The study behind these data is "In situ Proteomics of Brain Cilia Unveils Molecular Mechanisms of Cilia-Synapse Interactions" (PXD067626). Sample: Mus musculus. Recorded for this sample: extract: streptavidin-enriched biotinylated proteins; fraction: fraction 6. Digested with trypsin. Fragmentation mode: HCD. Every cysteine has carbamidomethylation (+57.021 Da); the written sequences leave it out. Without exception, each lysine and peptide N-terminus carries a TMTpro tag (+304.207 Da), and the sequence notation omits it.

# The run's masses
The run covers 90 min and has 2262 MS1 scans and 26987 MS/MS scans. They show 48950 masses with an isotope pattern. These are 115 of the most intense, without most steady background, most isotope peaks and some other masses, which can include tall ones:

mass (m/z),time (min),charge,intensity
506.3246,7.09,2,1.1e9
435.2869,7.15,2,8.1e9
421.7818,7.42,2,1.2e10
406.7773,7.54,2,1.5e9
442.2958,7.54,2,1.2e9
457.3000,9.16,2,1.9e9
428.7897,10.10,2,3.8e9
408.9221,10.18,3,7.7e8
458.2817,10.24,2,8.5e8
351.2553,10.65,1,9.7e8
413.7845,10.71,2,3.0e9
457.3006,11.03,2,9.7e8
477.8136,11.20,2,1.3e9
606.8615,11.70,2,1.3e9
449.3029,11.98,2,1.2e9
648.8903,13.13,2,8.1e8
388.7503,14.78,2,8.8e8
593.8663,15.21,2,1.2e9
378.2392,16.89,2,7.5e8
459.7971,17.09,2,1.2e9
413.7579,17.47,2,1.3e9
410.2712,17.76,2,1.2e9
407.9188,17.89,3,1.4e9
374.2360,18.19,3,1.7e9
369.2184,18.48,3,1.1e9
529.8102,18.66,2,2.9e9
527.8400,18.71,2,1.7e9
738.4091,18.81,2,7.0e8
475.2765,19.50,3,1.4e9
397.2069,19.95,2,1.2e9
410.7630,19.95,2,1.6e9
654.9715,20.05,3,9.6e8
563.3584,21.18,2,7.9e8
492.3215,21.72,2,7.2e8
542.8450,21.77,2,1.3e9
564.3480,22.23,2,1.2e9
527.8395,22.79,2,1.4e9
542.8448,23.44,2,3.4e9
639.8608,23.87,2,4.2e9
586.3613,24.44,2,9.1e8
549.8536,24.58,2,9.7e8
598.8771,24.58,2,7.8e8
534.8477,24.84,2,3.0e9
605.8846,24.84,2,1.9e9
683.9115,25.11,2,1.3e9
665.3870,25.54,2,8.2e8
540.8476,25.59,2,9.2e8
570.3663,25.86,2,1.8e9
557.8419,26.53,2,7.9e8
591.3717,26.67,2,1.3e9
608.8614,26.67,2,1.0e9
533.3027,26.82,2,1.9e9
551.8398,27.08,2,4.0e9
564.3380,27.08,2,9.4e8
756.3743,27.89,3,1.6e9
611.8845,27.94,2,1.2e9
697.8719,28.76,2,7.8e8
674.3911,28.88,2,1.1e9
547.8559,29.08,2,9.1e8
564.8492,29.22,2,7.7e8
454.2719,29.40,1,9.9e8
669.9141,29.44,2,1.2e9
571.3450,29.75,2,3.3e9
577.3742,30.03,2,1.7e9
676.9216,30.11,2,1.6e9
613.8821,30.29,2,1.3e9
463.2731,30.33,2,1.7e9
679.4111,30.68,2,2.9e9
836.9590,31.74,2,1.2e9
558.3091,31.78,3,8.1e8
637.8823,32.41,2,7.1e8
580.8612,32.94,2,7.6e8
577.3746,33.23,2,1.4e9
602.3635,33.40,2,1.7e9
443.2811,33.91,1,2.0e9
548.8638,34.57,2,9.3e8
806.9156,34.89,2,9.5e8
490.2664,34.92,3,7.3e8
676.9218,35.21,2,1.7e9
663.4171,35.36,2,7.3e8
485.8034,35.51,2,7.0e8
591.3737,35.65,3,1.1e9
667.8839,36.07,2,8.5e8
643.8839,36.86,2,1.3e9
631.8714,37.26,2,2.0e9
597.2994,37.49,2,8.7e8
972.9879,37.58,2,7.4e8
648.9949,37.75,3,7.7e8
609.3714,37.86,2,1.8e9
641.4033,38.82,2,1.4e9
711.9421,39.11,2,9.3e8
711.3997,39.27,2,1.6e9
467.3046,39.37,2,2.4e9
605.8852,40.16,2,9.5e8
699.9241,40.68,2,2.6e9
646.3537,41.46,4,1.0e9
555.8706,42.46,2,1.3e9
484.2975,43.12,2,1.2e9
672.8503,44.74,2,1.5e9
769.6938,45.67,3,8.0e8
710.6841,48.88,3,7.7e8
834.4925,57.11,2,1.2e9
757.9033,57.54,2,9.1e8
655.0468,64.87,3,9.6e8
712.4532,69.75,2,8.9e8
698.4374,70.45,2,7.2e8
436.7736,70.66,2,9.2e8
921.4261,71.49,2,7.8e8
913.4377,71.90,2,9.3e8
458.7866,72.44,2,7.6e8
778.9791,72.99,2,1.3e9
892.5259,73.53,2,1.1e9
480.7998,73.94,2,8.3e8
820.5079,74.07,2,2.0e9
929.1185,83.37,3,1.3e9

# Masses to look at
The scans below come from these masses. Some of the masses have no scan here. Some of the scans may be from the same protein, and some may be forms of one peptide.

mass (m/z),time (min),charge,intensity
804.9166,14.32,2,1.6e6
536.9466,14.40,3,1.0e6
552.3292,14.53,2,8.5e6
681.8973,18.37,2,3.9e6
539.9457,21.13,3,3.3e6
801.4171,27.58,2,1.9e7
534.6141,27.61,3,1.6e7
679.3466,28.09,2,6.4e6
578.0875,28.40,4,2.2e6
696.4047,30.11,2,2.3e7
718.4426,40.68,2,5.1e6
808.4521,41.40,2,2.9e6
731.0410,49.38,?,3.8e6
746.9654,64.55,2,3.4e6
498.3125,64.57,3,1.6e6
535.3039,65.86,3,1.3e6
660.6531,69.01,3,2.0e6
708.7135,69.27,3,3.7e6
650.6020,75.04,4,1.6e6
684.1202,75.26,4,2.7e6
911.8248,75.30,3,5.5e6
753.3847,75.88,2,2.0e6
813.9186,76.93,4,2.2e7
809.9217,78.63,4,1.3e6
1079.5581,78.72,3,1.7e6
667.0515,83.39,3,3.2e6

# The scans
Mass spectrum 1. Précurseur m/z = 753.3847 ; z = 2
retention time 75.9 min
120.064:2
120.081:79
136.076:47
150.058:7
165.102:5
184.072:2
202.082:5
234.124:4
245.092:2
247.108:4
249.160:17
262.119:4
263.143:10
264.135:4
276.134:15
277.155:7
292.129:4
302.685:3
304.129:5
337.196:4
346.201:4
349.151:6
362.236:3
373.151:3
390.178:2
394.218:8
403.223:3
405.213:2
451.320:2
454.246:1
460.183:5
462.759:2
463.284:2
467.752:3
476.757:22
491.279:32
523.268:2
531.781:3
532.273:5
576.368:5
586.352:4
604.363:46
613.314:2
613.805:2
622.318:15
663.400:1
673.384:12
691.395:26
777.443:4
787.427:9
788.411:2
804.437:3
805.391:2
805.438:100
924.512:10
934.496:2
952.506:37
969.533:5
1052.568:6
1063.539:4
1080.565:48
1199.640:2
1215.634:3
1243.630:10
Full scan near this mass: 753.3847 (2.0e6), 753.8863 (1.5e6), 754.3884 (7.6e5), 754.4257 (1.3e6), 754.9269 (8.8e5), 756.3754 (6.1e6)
Sequence: GEISNFQYLM
Confidence in the match: 99%
Other contenders: none
Fragment ions: 805.438 (b5), 120.081 (F immonium), 1080.565 (b7), 136.076 (Y immonium), 604.363 (b3), 952.506 (b6), 491.279 (b2), 691.395 (b4), 249.160 (internal-YL-CO), 276.134 (internal-FQ), 673.384 (b4-H2O), 263.143 (y2), 1243.630 (b8), 924.512 (a6), 787.427 (b5-H2O), 277.155 (internal-YL), 150.058 (y1), 1052.568 (a7), 349.151 (internal-SNF), 202.082 (internal-SN), 576.368 (a3), 777.443 (a5), 292.129 (internal-QY), 234.124 (internal-NF-CO), 262.119 (internal-NF), 1063.539 (b7-NH3), 264.135 (internal-QY-CO), 586.352 (b3-H2O), 1215.634 (a8), 362.236 (b1), 390.178 (internal-NFQ), 788.411 (b5-NH3), 463.284 (a2), 934.496 (b6-H2O), 184.072 (internal-SN-H2O), 405.213 (internal-QYL), 663.400 (a4)

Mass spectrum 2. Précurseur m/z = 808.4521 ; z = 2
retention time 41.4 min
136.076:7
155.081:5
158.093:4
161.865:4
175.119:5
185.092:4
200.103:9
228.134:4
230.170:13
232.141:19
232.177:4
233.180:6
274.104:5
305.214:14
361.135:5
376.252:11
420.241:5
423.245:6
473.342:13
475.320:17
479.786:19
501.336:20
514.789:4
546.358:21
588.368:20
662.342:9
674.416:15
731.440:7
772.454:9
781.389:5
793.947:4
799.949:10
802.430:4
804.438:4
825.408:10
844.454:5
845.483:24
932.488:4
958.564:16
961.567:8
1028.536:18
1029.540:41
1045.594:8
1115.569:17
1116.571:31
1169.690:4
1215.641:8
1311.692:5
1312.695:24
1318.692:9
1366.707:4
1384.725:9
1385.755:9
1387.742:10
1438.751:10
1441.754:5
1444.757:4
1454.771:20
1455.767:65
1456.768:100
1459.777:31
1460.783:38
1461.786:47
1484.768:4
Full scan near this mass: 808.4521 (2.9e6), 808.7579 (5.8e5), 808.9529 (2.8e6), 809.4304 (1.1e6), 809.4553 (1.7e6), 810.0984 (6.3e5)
Sequence: PVSPSPSVLSEGR
Confidence in the match: 75%
Other contenders: none
Fragment ions: 501.336 (b2), 588.368 (b3), 232.141 (y2), 1028.536 (y10), 1115.569 (y11), 305.214 (cleaved tag), 473.342 (a2), 772.454 (b5), 175.119 (y1), 844.454 (y8), 158.093 (y1-NH3)

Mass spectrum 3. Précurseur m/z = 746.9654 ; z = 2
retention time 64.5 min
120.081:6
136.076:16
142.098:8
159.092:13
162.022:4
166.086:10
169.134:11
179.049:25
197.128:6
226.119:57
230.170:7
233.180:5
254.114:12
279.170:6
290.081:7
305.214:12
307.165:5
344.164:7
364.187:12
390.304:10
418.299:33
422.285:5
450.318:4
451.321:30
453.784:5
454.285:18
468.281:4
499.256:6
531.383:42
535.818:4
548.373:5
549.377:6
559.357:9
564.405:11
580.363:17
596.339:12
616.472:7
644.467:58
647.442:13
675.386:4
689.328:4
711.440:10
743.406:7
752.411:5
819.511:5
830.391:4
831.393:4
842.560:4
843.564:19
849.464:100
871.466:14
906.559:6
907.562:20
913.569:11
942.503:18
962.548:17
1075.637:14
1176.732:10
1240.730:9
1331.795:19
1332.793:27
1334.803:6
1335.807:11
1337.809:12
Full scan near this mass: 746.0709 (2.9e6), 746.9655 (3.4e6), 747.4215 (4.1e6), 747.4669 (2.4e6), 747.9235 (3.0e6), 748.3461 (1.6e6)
Sequence: LLLPGDEK
Confidence in the match: 99%
Other contenders: none
Fragment ions: 849.464 (y5), 644.467 (b3), 531.383 (b2), 418.299 (b1), 451.321 (y1), 580.363 (y2), 962.548 (y6), 1075.637 (y7), 305.214 (cleaved tag), 913.569 (b6), 390.304 (a1), 616.472 (a3), 752.411 (y4)

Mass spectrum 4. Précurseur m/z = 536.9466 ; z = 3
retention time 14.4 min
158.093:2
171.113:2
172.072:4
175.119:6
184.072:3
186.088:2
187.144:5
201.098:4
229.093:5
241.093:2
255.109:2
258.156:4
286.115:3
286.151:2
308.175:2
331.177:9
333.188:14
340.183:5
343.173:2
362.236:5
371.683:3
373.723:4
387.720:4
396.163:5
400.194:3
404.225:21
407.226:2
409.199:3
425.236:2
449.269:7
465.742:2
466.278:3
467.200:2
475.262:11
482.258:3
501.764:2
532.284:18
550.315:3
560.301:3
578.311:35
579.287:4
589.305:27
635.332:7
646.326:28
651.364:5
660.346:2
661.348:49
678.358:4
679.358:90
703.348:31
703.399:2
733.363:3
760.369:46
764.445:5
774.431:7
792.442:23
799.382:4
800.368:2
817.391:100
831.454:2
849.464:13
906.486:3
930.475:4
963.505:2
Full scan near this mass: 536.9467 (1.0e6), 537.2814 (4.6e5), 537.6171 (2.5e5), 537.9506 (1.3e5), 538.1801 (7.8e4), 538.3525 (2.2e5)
Sequence: GSETLGGGGGGAAGTR
Confidence in the match: 99%
Other contenders: none
Fragment ions: 817.391 (y11), 679.358 (b4), 661.348 (b4-H2O), 760.369 (y10), 578.311 (b3), 703.348 (y9), 646.326 (y8), 589.305 (y7), 792.442 (b5), 404.225 (y4), 532.284 (y6), 333.188 (y3), 849.464 (b6), 475.262 (y5), 449.269 (b2), 774.431 (b5-H2O), 175.119 (y1), 764.445 (a5), 651.364 (a4), 362.236 (b1), 229.093 (internal-GGGG), 799.382 (y11-H2O), 172.072 (internal-GGG), 930.475 (y12), 258.156 (y2-H2O), 560.301 (b3-H2O), 906.486 (b7), 550.315 (a3), 400.194 (y11-H2O^2+), 371.683 (y10-H2O^2+), 409.199 (y11^2+), 343.173 (y9-H2O^2+), 963.505 (b8), 186.088 (internal-GGA), 800.368 (y11-NH3), 831.454 (b6-H2O), 286.151 (y7-H2O^2+), 465.742 (y12^2+), 158.093 (y1-NH3), 171.113 (internal-LG)

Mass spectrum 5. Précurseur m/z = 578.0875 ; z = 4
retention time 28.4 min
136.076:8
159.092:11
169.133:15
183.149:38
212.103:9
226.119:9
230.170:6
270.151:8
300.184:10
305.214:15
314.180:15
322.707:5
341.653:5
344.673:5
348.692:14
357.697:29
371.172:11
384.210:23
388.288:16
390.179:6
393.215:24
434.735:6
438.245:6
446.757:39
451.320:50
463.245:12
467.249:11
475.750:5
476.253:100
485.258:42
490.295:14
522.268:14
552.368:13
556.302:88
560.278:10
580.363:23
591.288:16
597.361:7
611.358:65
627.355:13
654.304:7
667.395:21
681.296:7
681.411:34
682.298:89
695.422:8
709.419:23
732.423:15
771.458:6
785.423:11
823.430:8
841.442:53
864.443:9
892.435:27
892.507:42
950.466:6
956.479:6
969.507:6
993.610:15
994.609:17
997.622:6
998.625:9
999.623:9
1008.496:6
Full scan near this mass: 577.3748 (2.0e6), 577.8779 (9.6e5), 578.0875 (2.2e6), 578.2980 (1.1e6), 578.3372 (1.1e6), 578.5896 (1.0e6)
Sequence: TGDPNKPVPQDTK
Confidence in the match: 90%
Other contenders: none
Fragment ions: 611.358 (b6^2+), 451.320 (y1), 892.507 (y5), 446.757 (y5^2+), 709.419 (b8^2+), 667.395 (y3), 305.214 (cleaved tag), 552.368 (y2), 438.245 (y5-NH3^2+)

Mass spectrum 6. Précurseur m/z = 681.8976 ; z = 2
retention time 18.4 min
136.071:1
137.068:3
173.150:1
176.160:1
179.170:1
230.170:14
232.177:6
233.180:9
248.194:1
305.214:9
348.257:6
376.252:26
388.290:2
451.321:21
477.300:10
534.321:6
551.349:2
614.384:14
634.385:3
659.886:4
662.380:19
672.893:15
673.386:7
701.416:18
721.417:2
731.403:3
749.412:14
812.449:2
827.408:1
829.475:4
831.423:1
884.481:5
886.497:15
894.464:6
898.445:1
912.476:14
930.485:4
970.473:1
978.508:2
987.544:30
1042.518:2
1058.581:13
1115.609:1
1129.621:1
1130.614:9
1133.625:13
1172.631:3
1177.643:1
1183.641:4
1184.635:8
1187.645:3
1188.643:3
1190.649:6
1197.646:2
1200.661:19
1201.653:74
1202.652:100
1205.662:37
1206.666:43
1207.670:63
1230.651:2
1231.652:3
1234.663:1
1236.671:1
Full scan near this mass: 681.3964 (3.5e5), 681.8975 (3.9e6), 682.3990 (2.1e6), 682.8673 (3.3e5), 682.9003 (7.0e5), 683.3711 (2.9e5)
Sequence: ATGQSYK
Confidence in the match: 99%
Other contenders: none
Fragment ions: 987.544 (y6), 376.252 (b1), 451.321 (y1), 662.380 (b4), 701.416 (y3), 886.497 (y5), 672.893 (parent-H2O^2+), 749.412 (b5), 912.476 (b6), 614.384 (y2), 477.300 (b2), 305.214 (cleaved tag), 673.386 (parent-NH3^2+), 534.321 (b3), 348.257 (a1), 894.464 (b6-H2O), 884.481 (a6), 829.475 (y4), 634.385 (a4), 731.403 (b5-H2O), 812.449 (y4-NH3), 721.417 (a5)

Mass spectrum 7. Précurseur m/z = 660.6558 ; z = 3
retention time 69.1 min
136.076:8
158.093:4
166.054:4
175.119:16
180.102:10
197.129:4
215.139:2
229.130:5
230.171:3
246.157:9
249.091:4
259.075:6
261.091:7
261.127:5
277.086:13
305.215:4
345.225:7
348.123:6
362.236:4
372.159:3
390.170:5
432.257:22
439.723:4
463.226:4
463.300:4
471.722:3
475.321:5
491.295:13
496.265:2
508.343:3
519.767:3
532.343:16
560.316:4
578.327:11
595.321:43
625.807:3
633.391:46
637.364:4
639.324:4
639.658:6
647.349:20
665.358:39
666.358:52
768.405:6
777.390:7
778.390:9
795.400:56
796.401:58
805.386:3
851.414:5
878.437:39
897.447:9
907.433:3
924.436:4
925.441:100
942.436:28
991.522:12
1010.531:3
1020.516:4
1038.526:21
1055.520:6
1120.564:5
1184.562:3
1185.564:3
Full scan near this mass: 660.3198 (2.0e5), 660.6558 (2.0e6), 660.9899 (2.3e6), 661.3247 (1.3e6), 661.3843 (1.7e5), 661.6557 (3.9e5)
Sequence: WSSMEIM(+15.99)EAYSVAR
Confidence in the match: 99%
Other contenders: none
Fragment ions: 925.441 (b5), 796.401 (b4), 795.400 (y7), 666.358 (y6), 595.321 (y5), 665.358 (b3), 878.437 (y8-CH4SO), 942.436 (y8), 432.257 (y4), 1038.526 (b6), 647.349 (b3-H2O), 175.119 (y1), 277.086 (internal-M(+15.99)E), 491.295 (b1), 991.522 (y9-CH4SO), 578.327 (b2), 778.390 (b4-H2O), 897.447 (a5), 246.157 (y2), 136.076 (Y immonium), 777.390 (y7-H2O), 261.091 (internal-ME), 345.225 (y3), 1055.520 (y9), 348.123 (internal-SME), 259.075 (internal-M(+15.99)E-H2O), 768.405 (a4), 639.658 (parent-CH4SO^3+ iso1), 229.130 (y2-NH3), 261.127 (internal-IM(+15.99)), 390.170 (internal-EIM(+15.99)), 1120.564 (y10-CH4SO), 439.723 (y8-CH4SO^2+), 305.215 (cleaved tag), 560.316 (b2-H2O), 249.091 (internal-M(+15.99)E-CO), 637.364 (a3), 1020.516 (b6-H2O), 158.093 (y1-NH3), 639.324 (parent-CH4SO^3+), 463.300 (a1), 1185.564 (b7), 372.159 (internal-EIM(+15.99)-H2O), 471.722 (y8^2+), 907.433 (b5-H2O), 1184.562 (y10), 1010.531 (a6)

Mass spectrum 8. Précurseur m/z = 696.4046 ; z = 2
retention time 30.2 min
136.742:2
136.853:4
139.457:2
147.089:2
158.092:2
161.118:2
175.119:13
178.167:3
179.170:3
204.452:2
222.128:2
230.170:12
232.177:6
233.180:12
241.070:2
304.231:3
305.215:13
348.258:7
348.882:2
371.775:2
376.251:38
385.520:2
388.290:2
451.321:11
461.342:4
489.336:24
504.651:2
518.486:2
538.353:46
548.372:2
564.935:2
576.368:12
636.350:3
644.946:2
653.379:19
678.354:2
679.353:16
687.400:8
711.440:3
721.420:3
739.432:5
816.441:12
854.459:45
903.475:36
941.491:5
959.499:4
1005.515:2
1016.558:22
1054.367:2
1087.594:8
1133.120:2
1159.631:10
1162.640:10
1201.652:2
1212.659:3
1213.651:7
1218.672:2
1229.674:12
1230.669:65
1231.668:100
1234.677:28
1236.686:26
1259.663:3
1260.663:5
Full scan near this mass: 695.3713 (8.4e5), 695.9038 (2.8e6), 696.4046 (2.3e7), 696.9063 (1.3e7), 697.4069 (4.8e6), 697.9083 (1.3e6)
Sequence: AISYDSK
Confidence in the match: 99%
Other contenders: none
Fragment ions: 538.353 (y2), 854.459 (b5), 376.251 (b1), 903.475 (y5), 489.336 (b2), 1016.558 (y6), 653.379 (y3), 305.215 (cleaved tag), 576.368 (b3), 816.441 (y4), 451.321 (y1), 687.400 (parent-H2O^2+), 348.258 (a1), 941.491 (b6), 739.432 (b4), 461.342 (a2), 721.420 (b4-H2O), 636.350 (y3-NH3), 711.440 (a4), 548.372 (a3)

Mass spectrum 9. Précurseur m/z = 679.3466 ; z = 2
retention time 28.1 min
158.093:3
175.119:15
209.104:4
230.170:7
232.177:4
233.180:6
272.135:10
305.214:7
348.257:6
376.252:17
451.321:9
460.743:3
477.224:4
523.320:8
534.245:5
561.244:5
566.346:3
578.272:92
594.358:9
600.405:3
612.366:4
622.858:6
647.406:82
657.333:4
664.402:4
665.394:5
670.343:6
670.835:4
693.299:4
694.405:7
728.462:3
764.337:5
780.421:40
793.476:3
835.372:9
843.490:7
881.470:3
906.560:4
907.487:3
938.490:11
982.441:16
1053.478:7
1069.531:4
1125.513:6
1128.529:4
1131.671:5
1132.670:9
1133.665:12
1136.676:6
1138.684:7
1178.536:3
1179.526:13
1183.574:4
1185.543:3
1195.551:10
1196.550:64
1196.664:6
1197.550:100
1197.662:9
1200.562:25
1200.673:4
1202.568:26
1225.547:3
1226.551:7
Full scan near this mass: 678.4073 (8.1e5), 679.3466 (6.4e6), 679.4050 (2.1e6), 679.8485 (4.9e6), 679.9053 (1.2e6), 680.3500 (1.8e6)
Sequence: AFAADTGMNR
Confidence in the match: 99%
Other contenders: none
Fragment ions: 578.272 (y5), 780.421 (b5), 376.252 (b1), 982.441 (y9), 175.119 (y1), 938.490 (b7), 272.135 (y2-NH3), 594.358 (b3), 835.372 (y8), 523.320 (b2), 305.214 (cleaved tag), 348.257 (a1), 670.343 (parent-H2O^2+), 665.394 (b4), 561.244 (y5-NH3), 764.337 (y7), 670.835 (parent-NH3^2+), 1183.574 (b9), 1069.531 (b8), 693.299 (y6), 477.224 (y4), 881.470 (b6), 158.093 (y1-NH3)

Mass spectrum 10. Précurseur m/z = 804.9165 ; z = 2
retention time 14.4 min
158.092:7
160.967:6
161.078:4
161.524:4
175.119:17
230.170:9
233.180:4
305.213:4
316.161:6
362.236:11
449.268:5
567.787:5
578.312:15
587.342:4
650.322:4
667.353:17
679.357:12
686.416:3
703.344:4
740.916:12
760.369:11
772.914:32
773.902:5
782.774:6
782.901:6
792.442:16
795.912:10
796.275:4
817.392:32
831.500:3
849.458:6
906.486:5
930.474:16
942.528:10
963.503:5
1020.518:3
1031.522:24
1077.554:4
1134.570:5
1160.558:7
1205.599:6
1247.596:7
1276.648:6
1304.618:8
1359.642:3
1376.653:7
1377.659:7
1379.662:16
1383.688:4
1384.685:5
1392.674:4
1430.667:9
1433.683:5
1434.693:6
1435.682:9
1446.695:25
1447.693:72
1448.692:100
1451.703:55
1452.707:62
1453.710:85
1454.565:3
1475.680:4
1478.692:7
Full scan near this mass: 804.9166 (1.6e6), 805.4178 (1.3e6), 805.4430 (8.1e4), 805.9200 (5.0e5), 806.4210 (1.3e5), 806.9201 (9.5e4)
The same neutral mass as scan 4, at another charge and at about the same time. The peaks in common include scan 4's b6, b7, b8, y1, y9, y10, y11 and y12.
Sequence: GSETLGGGGGGAAGTR
Confidence in the match: 99%
Other contenders: none
Fragment ions: 817.392 (y11), 1031.522 (y13), 175.119 (y1), 792.442 (b5), 930.474 (y12), 578.312 (b3), 679.357 (b4), 760.369 (y10), 362.236 (b1), 795.912 (parent-H2O^2+), 1247.596 (y15), 1160.558 (y14), 158.092 (y1-NH3), 316.161 (y3-NH3), 849.458 (b6), 1276.648 (b13), 1205.599 (b12), 906.486 (b7), 1134.570 (b11), 449.268 (b2), 963.503 (b8), 703.344 (y9), 305.213 (cleaved tag), 1077.554 (b10), 1020.518 (b9)

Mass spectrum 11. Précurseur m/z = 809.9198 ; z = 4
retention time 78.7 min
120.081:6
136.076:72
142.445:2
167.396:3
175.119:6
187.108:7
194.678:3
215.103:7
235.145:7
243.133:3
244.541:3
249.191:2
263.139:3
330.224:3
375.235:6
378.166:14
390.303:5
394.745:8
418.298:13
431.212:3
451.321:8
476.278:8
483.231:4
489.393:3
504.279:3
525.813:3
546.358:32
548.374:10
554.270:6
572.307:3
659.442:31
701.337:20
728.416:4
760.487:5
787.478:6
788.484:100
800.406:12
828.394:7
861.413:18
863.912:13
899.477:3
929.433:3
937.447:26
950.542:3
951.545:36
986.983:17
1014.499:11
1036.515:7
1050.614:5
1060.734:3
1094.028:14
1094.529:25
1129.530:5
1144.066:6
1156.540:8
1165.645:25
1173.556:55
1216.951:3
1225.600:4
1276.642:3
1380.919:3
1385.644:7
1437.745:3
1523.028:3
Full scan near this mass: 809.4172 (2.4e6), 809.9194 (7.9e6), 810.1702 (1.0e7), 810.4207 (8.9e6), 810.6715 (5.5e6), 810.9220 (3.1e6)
Sequence: LQLEYVDVVFANRPDPNTPMEETVR
Confidence in the match: 99%
Other contenders: none
Fragment ions: 788.484 (b4), 136.076 (Y immonium), 1173.556 (y10), 951.545 (b5), 546.358 (b2), 659.442 (b3), 937.447 (y16^2+), 1094.529 (y19^2+ iso1), 1165.645 (b7), 861.413 (y7), 986.983 (y17^2+), 378.166 (internal-YVD), 1094.028 (y19^2+), 863.912 (y15^2+), 418.298 (b1), 1156.540 (y10-NH3), 1036.515 (y18^2+), 187.108 (internal-VD-CO), 235.145 (internal-YV-CO), 1385.644 (y12), 215.103 (internal-VD), 828.394 (y14^2+), 175.119 (y1), 120.081 (F immonium), 375.235 (y3), 390.303 (a1), 760.487 (a4), 1050.614 (b6), 483.231 (internal-NRPD), 243.133 (internal-LE), 263.139 (internal-YV), 504.279 (y4), 431.212 (y7^2+)

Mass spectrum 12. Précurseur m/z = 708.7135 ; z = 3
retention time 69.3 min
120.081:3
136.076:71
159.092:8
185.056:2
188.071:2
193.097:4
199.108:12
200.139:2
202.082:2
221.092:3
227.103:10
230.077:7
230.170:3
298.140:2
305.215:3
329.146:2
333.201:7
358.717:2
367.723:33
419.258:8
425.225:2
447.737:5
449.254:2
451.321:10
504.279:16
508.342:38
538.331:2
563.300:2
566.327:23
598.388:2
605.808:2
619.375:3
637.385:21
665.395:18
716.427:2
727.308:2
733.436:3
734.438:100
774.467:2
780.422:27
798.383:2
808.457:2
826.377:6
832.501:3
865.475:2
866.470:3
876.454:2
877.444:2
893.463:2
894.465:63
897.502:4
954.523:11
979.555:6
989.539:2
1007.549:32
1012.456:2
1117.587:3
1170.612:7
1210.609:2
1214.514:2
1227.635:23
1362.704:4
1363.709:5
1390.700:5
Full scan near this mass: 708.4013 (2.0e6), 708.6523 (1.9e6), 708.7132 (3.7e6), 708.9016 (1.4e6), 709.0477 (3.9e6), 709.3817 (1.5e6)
Sequence: NFVDNLYGYPEGK
Confidence in the match: 99%
Other contenders: none
Fragment ions: 734.438 (y4), 136.076 (Y immonium), 894.465 (b5), 508.342 (y2), 367.723 (y4^2+), 1007.549 (b6), 780.422 (b4), 566.327 (b2), 1227.635 (b8), 637.385 (y3), 665.395 (b3), 199.108 (internal-PE-CO), 954.523 (y6), 227.103 (internal-PE), 451.321 (y1), 419.258 (b1), 1170.612 (b7), 230.077 (internal-DN), 979.555 (a6), 1390.700 (b9), 1363.709 (a9 iso1), 1362.704 (a9), 897.502 (y5), 193.097 (internal-YG-CO), 305.215 (cleaved tag), 120.081 (F immonium), 619.375 (y3-H2O), 866.470 (a5), 221.092 (internal-YG), 1117.587 (y7), 989.539 (b6-H2O), 1210.609 (b8-NH3), 538.331 (a2), 716.427 (y4-H2O), 449.254 (y5^2+), 358.717 (y4-H2O^2+), 202.082 (internal-DN-CO), 329.146 (internal-VDN), 876.454 (b5-H2O), 877.444 (b5-NH3)

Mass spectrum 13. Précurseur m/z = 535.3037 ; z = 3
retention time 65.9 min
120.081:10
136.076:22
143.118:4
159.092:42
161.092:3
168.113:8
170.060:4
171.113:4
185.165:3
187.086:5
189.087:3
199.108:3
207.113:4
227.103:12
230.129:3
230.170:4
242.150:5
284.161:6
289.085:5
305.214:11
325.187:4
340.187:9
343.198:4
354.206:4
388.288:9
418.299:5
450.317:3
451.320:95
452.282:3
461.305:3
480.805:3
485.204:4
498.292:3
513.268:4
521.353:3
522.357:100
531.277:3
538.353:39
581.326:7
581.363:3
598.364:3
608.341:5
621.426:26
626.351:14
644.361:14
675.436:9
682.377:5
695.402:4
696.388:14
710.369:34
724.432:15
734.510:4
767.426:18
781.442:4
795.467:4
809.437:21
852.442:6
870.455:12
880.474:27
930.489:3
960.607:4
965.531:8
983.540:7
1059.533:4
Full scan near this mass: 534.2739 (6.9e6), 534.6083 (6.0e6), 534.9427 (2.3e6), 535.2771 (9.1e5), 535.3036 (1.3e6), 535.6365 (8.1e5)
Sequence: FEEVAWSK
Confidence in the match: 99%
Other contenders: none
Fragment ions: 451.320 (y1), 159.092 (W immonium), 538.353 (y2), 710.369 (b3), 880.474 (b5), 809.437 (b4), 724.432 (y3), 305.214 (cleaved tag), 120.081 (F immonium), 581.326 (b2), 682.377 (a3), 171.113 (internal-VA), 795.467 (y4), 143.118 (internal-VA-CO), 354.206 (y3-NH3^2+), 781.442 (a4), 452.282 (b1)

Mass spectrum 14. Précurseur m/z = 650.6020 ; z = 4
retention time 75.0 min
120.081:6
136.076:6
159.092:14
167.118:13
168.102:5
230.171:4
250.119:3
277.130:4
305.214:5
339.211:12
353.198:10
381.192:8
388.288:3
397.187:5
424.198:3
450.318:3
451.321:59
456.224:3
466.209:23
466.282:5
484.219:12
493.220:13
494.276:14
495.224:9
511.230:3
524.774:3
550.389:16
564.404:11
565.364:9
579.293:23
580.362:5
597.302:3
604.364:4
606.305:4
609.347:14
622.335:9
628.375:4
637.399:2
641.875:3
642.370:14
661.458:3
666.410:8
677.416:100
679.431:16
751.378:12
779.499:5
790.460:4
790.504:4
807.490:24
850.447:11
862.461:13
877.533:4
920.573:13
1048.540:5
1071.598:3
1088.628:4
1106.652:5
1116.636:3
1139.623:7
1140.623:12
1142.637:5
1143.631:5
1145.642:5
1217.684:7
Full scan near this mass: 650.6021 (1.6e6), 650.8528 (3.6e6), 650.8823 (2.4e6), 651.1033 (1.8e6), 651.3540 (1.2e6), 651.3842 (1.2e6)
Sequence: EGLSGGGWLEQTDSVLTNK
Confidence in the match: 90%
Other contenders: none
Fragment ions: 451.321 (y1), 159.092 (W immonium), 862.461 (b7), 565.364 (y2), 666.410 (y3), 1048.540 (b8), 305.214 (cleaved tag), 779.499 (y4), 604.364 (b3)

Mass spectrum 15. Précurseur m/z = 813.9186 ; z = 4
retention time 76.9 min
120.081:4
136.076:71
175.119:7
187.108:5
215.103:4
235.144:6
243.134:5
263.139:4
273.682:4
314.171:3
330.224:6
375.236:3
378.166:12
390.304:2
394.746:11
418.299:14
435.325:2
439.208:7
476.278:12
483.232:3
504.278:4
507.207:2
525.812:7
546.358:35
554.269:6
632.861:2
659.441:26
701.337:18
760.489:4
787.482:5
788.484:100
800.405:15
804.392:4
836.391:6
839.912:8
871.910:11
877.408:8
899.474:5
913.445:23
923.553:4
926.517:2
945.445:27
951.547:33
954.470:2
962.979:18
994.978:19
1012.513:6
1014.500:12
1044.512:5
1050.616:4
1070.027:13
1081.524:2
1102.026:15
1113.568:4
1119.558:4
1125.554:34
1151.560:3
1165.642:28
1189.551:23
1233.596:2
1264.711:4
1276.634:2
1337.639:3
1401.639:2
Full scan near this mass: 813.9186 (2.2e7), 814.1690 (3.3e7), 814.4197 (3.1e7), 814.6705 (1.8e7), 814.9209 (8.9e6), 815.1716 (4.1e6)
Against scan 11, the neutral mass is about 16.00 Da heavier. The peaks in common include that scan's b3, b4, b5, b6, b7, y1, y3 and y4. Shifted by that mass, divided by the ion's charge: that scan's y7 to 877.408, y7^2+ to 439.208, y10 to 1189.551, y12 to 1401.639, y14^2+ to 836.391.
Sequence: LQLEYVDVVFANRPDPNTPM(+15.99)EETVR
Confidence in the match: 99%
Other contenders: none
Fragment ions: 788.484 (b4), 136.076 (Y immonium), 546.358 (b2), 1125.554 (y10-CH4SO), 951.547 (b5), 1165.642 (b7), 945.445 (y16^2+), 659.441 (b3), 1189.551 (y10), 913.445 (y16-CH4SO^2+), 994.978 (y17^2+), 962.979 (y17-CH4SO^2+), 1102.026 (y19^2+), 418.299 (b1), 1070.027 (y19-CH4SO^2+), 378.166 (internal-YVD), 871.910 (y15^2+), 839.912 (y15-CH4SO^2+), 877.408 (y7), 175.119 (y1), 439.208 (y7^2+), 235.144 (internal-YV-CO), 1012.513 (y18-CH4SO^2+), 836.391 (y14^2+), 1044.512 (y18^2+), 243.134 (internal-LE), 187.108 (internal-VD-CO), 1050.616 (b6), 1264.711 (b8), 804.392 (y14-CH4SO^2+), 215.103 (internal-VD), 1119.558 (y20-CH4SO^2+), 504.278 (y4), 263.139 (internal-YV), 120.081 (F immonium), 760.489 (a4), 923.553 (a5), 1151.560 (y20^2+), 1337.639 (y12-CH4SO), 314.171 (internal-VDV), 483.232 (internal-NRPD), 375.236 (y3), 1401.639 (y12), 390.304 (a1), 507.207 (internal-EYVD), 926.517 (b13^2+)

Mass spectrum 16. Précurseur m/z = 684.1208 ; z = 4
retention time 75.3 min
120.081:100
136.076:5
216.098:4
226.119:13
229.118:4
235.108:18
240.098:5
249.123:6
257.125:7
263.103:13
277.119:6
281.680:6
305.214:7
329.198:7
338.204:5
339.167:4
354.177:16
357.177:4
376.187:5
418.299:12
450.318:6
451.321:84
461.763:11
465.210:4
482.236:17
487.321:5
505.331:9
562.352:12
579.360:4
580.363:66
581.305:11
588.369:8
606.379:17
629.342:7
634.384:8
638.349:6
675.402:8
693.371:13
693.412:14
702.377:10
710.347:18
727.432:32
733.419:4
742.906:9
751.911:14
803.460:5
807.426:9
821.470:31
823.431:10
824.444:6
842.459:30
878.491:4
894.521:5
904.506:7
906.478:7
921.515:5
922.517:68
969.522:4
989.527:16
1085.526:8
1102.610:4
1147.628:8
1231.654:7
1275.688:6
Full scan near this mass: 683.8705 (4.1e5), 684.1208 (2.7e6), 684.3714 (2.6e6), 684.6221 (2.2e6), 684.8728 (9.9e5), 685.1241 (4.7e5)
Sequence: LSTSQTPQQQVELFDFEK
Confidence in the match: 99%
Other contenders: none
Fragment ions: 120.081 (F immonium), 451.321 (y1), 922.517 (b6), 580.363 (y2), 727.432 (y3), 821.470 (b5), 842.459 (y4), 235.108 (internal-FD-CO), 710.347 (internal-PQQQVE), 482.236 (internal-PQQQ), 606.379 (b3), 354.177 (internal-PQQ), 989.527 (y5), 693.412 (b4), 226.119 (internal-PQ), 263.103 (internal-FD), 562.352 (y2-H2O), 418.299 (b1), 581.305 (internal-PQQQV), 505.331 (b2), 1147.628 (b8), 588.369 (b3-H2O), 675.402 (b4-H2O), 1231.654 (y7), 904.506 (b6-H2O), 906.478 (y12^2+), 257.125 (internal-QQ), 305.214 (cleaved tag), 277.119 (internal-FE), 281.680 (y2-H2O^2+), 1275.688 (b9), 249.123 (internal-FE-CO), 824.444 (y4-H2O), 376.187 (internal-LFD), 894.521 (a6), 487.321 (b2-H2O), 803.460 (b5-H2O), 1102.610 (y6), 229.118 (internal-VE), 339.167 (internal-QVE-H2O), 357.177 (internal-QVE), 216.098 (internal-SQ)

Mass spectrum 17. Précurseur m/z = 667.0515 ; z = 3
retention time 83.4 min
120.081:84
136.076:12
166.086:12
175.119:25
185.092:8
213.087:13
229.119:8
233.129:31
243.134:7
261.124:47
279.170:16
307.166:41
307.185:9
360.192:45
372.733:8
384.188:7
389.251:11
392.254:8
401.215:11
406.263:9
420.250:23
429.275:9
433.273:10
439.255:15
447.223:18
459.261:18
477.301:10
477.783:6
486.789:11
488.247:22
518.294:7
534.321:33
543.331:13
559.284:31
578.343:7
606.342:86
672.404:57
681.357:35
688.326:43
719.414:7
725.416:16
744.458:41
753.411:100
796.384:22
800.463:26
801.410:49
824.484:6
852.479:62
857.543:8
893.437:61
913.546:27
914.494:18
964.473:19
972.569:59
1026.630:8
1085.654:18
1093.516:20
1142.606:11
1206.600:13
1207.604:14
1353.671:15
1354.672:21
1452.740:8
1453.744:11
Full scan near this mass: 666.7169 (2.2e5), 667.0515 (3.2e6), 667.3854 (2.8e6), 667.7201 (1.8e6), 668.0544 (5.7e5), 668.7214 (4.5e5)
Sequence: QTPLIDLLLEASPER
Confidence in the match: 99%
Other contenders: none
Fragment ions: 972.569 (b6), 801.410 (y7), 688.326 (y6), 744.458 (b4), 534.321 (b2), 559.284 (y5), 175.119 (y1), 488.247 (y4), 914.494 (y8), 1085.654 (b7), 439.255 (internal-PLID), 1142.606 (y10), 401.215 (y3), 433.273 (b1), 857.543 (b5), 384.188 (y3-NH3)

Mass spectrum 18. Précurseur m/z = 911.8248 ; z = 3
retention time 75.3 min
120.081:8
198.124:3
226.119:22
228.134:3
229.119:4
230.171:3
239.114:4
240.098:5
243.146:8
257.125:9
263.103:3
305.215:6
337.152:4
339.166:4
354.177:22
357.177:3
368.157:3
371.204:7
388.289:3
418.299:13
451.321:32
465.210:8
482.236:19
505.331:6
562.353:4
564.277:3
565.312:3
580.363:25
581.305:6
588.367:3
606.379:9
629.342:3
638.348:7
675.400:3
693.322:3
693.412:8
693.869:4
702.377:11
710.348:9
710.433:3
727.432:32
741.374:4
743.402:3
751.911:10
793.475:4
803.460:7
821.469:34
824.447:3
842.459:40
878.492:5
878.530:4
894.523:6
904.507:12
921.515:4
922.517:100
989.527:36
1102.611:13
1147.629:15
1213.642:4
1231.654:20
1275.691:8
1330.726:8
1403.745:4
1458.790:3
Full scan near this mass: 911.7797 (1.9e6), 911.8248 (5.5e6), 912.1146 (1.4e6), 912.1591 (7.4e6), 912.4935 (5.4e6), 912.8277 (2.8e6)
The same neutral mass as scan 16, at another charge and at about the same time. Shared peaks include that scan's b9, y1, y2, y3, y4, y5, y6 and y7.
Sequence: LSTSQTPQQQVELFDFEK
Confidence in the match: 99%
Other contenders: none
Fragment ions: 922.517 (b6), 842.459 (y4), 989.527 (y5), 821.469 (b5), 451.321 (y1), 727.432 (y3), 580.363 (y2), 226.119 (internal-PQ), 354.177 (internal-PQQ), 1231.654 (y7), 482.236 (internal-PQQQ), 1147.629 (b8), 1102.611 (y6), 418.299 (b1), 904.507 (b6-H2O), 257.125 (internal-QQ), 606.379 (b3), 710.348 (internal-PQQQVE), 1275.691 (b9), 120.081 (F immonium), 1330.726 (y8), 693.412 (b4), 803.460 (b5-H2O), 305.215 (cleaved tag), 894.523 (a6), 581.305 (internal-PQQQV), 505.331 (b2), 339.166 (internal-QVE-H2O), 1213.642 (y7-H2O), 229.119 (internal-VE), 562.353 (y2-H2O), 793.475 (a5), 1403.745 (b10), 1458.790 (y9), 357.177 (internal-QVE), 228.134 (internal-QV), 263.103 (internal-FD), 824.447 (y4-H2O), 198.124 (internal-PQ-CO), 675.400 (b4-H2O), 588.367 (b3-H2O)

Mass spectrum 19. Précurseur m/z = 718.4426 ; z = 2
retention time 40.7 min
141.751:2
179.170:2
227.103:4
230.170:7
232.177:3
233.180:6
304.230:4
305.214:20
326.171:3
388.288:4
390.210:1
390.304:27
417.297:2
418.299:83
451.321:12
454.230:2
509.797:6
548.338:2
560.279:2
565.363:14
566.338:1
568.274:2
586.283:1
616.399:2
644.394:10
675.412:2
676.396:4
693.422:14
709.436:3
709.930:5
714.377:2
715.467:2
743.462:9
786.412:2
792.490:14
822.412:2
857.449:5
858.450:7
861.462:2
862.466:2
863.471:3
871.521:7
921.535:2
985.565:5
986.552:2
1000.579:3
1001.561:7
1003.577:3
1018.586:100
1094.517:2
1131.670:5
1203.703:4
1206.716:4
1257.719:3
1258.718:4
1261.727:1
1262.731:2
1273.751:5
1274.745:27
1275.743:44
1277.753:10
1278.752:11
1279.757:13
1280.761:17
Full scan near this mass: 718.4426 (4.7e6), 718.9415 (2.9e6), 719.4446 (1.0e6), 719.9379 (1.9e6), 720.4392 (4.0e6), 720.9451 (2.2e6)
Sequence: LPEVQNK
Confidence in the match: 99%
Other contenders: none
Fragment ions: 1018.586 (y6), 418.299 (b1), 390.304 (a1), 305.214 (cleaved tag), 693.422 (y3), 792.490 (y4), 565.363 (y2), 451.321 (y1), 644.394 (b3), 743.462 (b4), 1001.561 (y6-NH3), 871.521 (b5), 509.797 (y6^2+), 709.930 (parent-NH3^2+), 985.565 (b6), 676.396 (y3-NH3), 227.103 (internal-PE), 709.436 (parent-H2O^2+), 326.171 (internal-PEV), 1000.579 (y6-H2O), 454.230 (internal-PEVQ), 548.338 (y2-NH3), 921.535 (y5), 715.467 (a4), 616.399 (a3), 675.412 (y3-H2O), 568.274 (internal-PEVQN)

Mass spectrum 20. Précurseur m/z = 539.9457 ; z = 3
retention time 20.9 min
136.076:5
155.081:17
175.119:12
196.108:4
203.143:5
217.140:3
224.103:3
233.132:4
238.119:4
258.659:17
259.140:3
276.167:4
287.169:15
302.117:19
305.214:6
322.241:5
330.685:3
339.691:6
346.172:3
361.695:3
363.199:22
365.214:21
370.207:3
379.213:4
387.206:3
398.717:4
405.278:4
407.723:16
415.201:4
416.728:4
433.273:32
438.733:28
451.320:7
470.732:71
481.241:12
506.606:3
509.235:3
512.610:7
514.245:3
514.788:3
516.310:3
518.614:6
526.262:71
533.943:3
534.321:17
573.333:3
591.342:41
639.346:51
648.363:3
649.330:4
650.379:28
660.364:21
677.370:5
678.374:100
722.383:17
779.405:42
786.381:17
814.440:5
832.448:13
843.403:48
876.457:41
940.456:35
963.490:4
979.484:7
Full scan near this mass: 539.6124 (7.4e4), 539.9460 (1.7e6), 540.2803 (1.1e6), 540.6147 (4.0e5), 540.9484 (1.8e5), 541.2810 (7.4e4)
Sequence: QTGSPGM(+15.99)IYSTR
Confidence in the match: 99%
Other contenders: none
Fragment ions: 678.374 (b4), 470.732 (y8^2+), 526.262 (y4), 639.346 (y5), 843.403 (y7), 779.405 (y7-CH4SO), 876.457 (y8-CH4SO), 591.342 (b3), 940.456 (y8), 433.273 (b1), 438.733 (y8-CH4SO^2+), 650.379 (a4), 363.199 (y3), 660.364 (b4-H2O), 302.117 (internal-PGM(+15.99)), 155.081 (internal-PG), 786.381 (y6), 722.383 (y6-CH4SO), 534.321 (b2), 832.448 (b6), 175.119 (y1), 979.484 (b7), 518.614 (parent-CH4SO^3+), 305.214 (cleaved tag), 136.076 (Y immonium), 814.440 (b6-H2O), 276.167 (y2), 405.278 (a1), 415.201 (internal-PGM(+15.99)I), 963.490 (y9-CH4SO), 259.140 (y2-NH3), 573.333 (b3-H2O), 533.943 (parent-H2O^3+), 516.310 (b2-H2O), 509.235 (y4-NH3), 514.245 (y9^2+), 346.172 (y3-NH3)

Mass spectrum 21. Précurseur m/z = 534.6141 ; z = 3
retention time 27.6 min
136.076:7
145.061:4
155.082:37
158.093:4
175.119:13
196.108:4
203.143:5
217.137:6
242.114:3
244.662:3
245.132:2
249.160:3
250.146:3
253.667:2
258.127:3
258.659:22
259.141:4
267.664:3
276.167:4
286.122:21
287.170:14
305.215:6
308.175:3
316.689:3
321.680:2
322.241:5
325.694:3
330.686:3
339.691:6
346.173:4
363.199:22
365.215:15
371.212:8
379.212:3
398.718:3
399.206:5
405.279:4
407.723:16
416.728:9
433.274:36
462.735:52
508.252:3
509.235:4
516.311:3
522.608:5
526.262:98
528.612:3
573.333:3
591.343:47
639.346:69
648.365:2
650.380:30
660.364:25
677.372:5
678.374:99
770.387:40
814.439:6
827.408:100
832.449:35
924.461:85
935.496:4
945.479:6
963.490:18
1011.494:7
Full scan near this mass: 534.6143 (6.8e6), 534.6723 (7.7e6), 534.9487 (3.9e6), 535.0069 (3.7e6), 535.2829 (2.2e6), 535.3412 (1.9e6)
Against scan 20, this peptide measures about 15.99 Da lighter. Recurring here: scan 20's b3, b4, b6, y1, y2, y3, y4 and y5. Shifted by that mass, divided by the ion's charge: that scan's b7 to 963.490, y6 to 770.387, y7 to 827.408, y8 to 924.461, y8^2+ to 462.735.
Sequence: QTGSPGMIYSTR
Confidence in the match: 99%
Other contenders: none
Fragment ions: 827.408 (y7), 678.374 (b4), 526.262 (y4), 924.461 (y8), 639.346 (y5), 462.735 (y8^2+), 591.343 (b3), 770.387 (y6), 155.082 (internal-PG), 433.274 (b1), 832.449 (b6), 650.380 (a4), 660.364 (b4-H2O), 363.199 (y3), 286.122 (internal-PGM), 963.490 (b7), 175.119 (y1), 136.076 (Y immonium), 1011.494 (y9), 217.137 (internal-MI-CO), 814.439 (b6-H2O), 305.215 (cleaved tag), 945.479 (b7-H2O), 399.206 (internal-PGMI), 405.279 (a1), 276.167 (y2), 346.173 (y3-NH3), 145.061 (internal-GS), 259.141 (y2-NH3), 509.235 (y4-NH3), 935.496 (a7), 158.093 (y1-NH3), 242.114 (internal-GSP), 573.333 (b3-H2O), 528.612 (parent-H2O^3+), 516.311 (b2-H2O), 508.252 (y4-H2O), 245.132 (internal-MI)

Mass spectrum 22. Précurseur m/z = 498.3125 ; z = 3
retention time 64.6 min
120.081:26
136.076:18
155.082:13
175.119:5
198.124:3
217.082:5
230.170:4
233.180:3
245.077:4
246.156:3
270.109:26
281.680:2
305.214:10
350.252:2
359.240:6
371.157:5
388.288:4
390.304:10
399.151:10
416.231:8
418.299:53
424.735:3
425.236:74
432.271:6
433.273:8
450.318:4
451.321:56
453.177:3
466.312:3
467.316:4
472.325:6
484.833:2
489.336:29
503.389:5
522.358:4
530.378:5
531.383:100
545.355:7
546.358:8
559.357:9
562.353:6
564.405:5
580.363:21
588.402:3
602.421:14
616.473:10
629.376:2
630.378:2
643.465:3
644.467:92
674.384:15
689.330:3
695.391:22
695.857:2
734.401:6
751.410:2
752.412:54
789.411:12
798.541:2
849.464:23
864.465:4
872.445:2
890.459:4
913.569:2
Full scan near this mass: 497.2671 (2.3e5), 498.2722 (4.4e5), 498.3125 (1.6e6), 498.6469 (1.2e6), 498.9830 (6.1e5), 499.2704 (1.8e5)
Same neutral mass as scan 3, at another charge and at about the same time. The peaks in common include that scan's b1, b2, b3, b6, y1, y2, y4 and y5.
Sequence: LLLPGDEK
Confidence in the match: 99%
Other contenders: none
Fragment ions: 531.383 (b2), 644.467 (b3), 425.236 (y5^2+), 451.321 (y1), 752.412 (y4), 418.299 (b1), 270.109 (internal-PGD), 849.464 (y5), 695.391 (y3), 580.363 (y2), 155.082 (internal-PG), 616.473 (a3), 305.214 (cleaved tag), 390.304 (a1), 399.151 (internal-PGDE), 416.231 (y5-H2O^2+), 734.401 (y4-H2O), 562.353 (y2-H2O), 217.082 (internal-DE-CO), 503.389 (a2), 245.077 (internal-DE), 798.541 (b5), 281.680 (y2-H2O^2+), 913.569 (b6)

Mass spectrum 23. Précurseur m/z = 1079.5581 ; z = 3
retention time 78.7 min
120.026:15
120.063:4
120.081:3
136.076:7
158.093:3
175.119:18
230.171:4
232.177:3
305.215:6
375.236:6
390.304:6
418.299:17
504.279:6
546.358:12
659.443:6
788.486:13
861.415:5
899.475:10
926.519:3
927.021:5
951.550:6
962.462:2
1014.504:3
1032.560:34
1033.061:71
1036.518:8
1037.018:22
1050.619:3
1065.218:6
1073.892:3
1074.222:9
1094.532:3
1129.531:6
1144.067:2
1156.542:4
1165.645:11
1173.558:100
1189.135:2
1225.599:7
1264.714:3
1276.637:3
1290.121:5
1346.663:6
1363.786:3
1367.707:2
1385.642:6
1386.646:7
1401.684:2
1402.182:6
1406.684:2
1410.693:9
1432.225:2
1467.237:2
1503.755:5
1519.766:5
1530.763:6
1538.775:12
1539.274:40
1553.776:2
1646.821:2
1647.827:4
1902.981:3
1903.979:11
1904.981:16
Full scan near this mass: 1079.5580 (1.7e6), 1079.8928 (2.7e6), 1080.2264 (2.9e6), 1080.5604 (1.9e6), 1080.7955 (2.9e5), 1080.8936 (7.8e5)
Same neutral mass as scan 11, at another charge and at about the same time. Recurring here: that scan's b7, y1, y3, y4, y7, y10, y12 and y18^2+.
Sequence: LQLEYVDVVFANRPDPNTPMEETVR
Confidence in the match: 99%
Other contenders: none
Fragment ions: 1173.558 (y10), 1033.061 (b15^2+ iso1), 1032.560 (b15^2+), 175.119 (y1), 418.299 (b1), 788.486 (b4), 546.358 (b2), 1165.645 (b7), 1074.222 (parent-NH3^3+ iso1), 1036.518 (y18^2+), 136.076 (Y immonium), 1386.646 (y12 iso1), 390.304 (a1), 504.279 (y4), 375.236 (y3), 1385.642 (y12), 659.443 (b3), 951.550 (b5), 1402.182 (y24-NH3^2+ iso1), 305.215 (cleaved tag), 861.415 (y7), 927.021 (b13^2+ iso1), 1156.542 (y10-NH3), 1073.892 (parent-NH3^3+), 1264.714 (b8), 1050.619 (b6), 120.081 (F immonium), 926.519 (b13^2+), 1363.786 (b9), 158.093 (y1-NH3), 1401.684 (y24-NH3^2+), 962.462 (y8)

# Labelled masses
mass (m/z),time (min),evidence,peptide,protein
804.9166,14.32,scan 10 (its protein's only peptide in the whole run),GSETLGGGGGGAAGTR,Slc6a11 (rests on one peptide)
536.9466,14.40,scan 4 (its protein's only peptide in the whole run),GSETLGGGGGGAAGTR,Slc6a11 (rests on one peptide)
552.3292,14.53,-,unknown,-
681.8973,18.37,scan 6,ATGQSYK,Cadps2
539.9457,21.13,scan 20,QTGSPGM(+15.99)IYSTR,Kcnab2
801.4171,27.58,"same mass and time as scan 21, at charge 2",QTGSPGMIYSTR,Kcnab2
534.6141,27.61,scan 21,QTGSPGMIYSTR,Kcnab2
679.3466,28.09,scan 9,AFAADTGMNR,Wdfy3
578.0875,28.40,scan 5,TGDPNKPVPQDTK,Nlgn3
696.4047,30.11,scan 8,AISYDSK,Wdfy3
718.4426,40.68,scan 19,LPEVQNK,Wdfy3
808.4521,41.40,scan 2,PVSPSPSVLSEGR (uncertain),"Cadps2, if the peptide is right"
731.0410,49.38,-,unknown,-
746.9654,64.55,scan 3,LLLPGDEK,Inpp5f
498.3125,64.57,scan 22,LLLPGDEK,Inpp5f
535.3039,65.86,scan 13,FEEVAWSK,Nlgn3
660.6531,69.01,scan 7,WSSMEIM(+15.99)EAYSVAR,Kcnab2
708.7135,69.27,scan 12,NFVDNLYGYPEGK,Nlgn3 (or a close relative)
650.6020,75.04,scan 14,EGLSGGGWLEQTDSVLTNK,Wdfy3
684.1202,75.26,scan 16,LSTSQTPQQQVELFDFEK,Cpt1a
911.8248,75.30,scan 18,LSTSQTPQQQVELFDFEK,Cpt1a
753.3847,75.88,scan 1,GEISNFQYLM,Wdfy3
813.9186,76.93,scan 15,LQLEYVDVVFANRPDPNTPM(+15.99)EETVR,Kcnab2
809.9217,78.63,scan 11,LQLEYVDVVFANRPDPNTPMEETVR,Kcnab2
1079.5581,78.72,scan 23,LQLEYVDVVFANRPDPNTPMEETVR,Kcnab2
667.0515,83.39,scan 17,QTPLIDLLLEASPER,Wdfy3

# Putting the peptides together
- Scans 1, 8, 9, 14, 17 and 19: 6 peptides of WD repeat and FYVE domain-containing protein 3 (Wdfy3, Q6VNB8). These scans cover residues 437-443, 1706-1724, 1930-1939, 1982-1996, 2414-2420 and 2683-2692 of its 3508 residues.
- Scans 5, 12 and 13: 3 peptides of Neuroligin-3 (Nlgn3, Q8BYM5). These scans cover residues 412-424, 544-556 and 565-572 of its 825 residues. 1 of the peptides could also come from a close relative.
- Scans 7, 11, 15, 20, 21 and 23: 3 peptides of Voltage-gated potassium channel subunit beta-2 (Kcnab2, P62482). These scans cover residues 17-28, 147-171 and 190-203 of its 367 residues.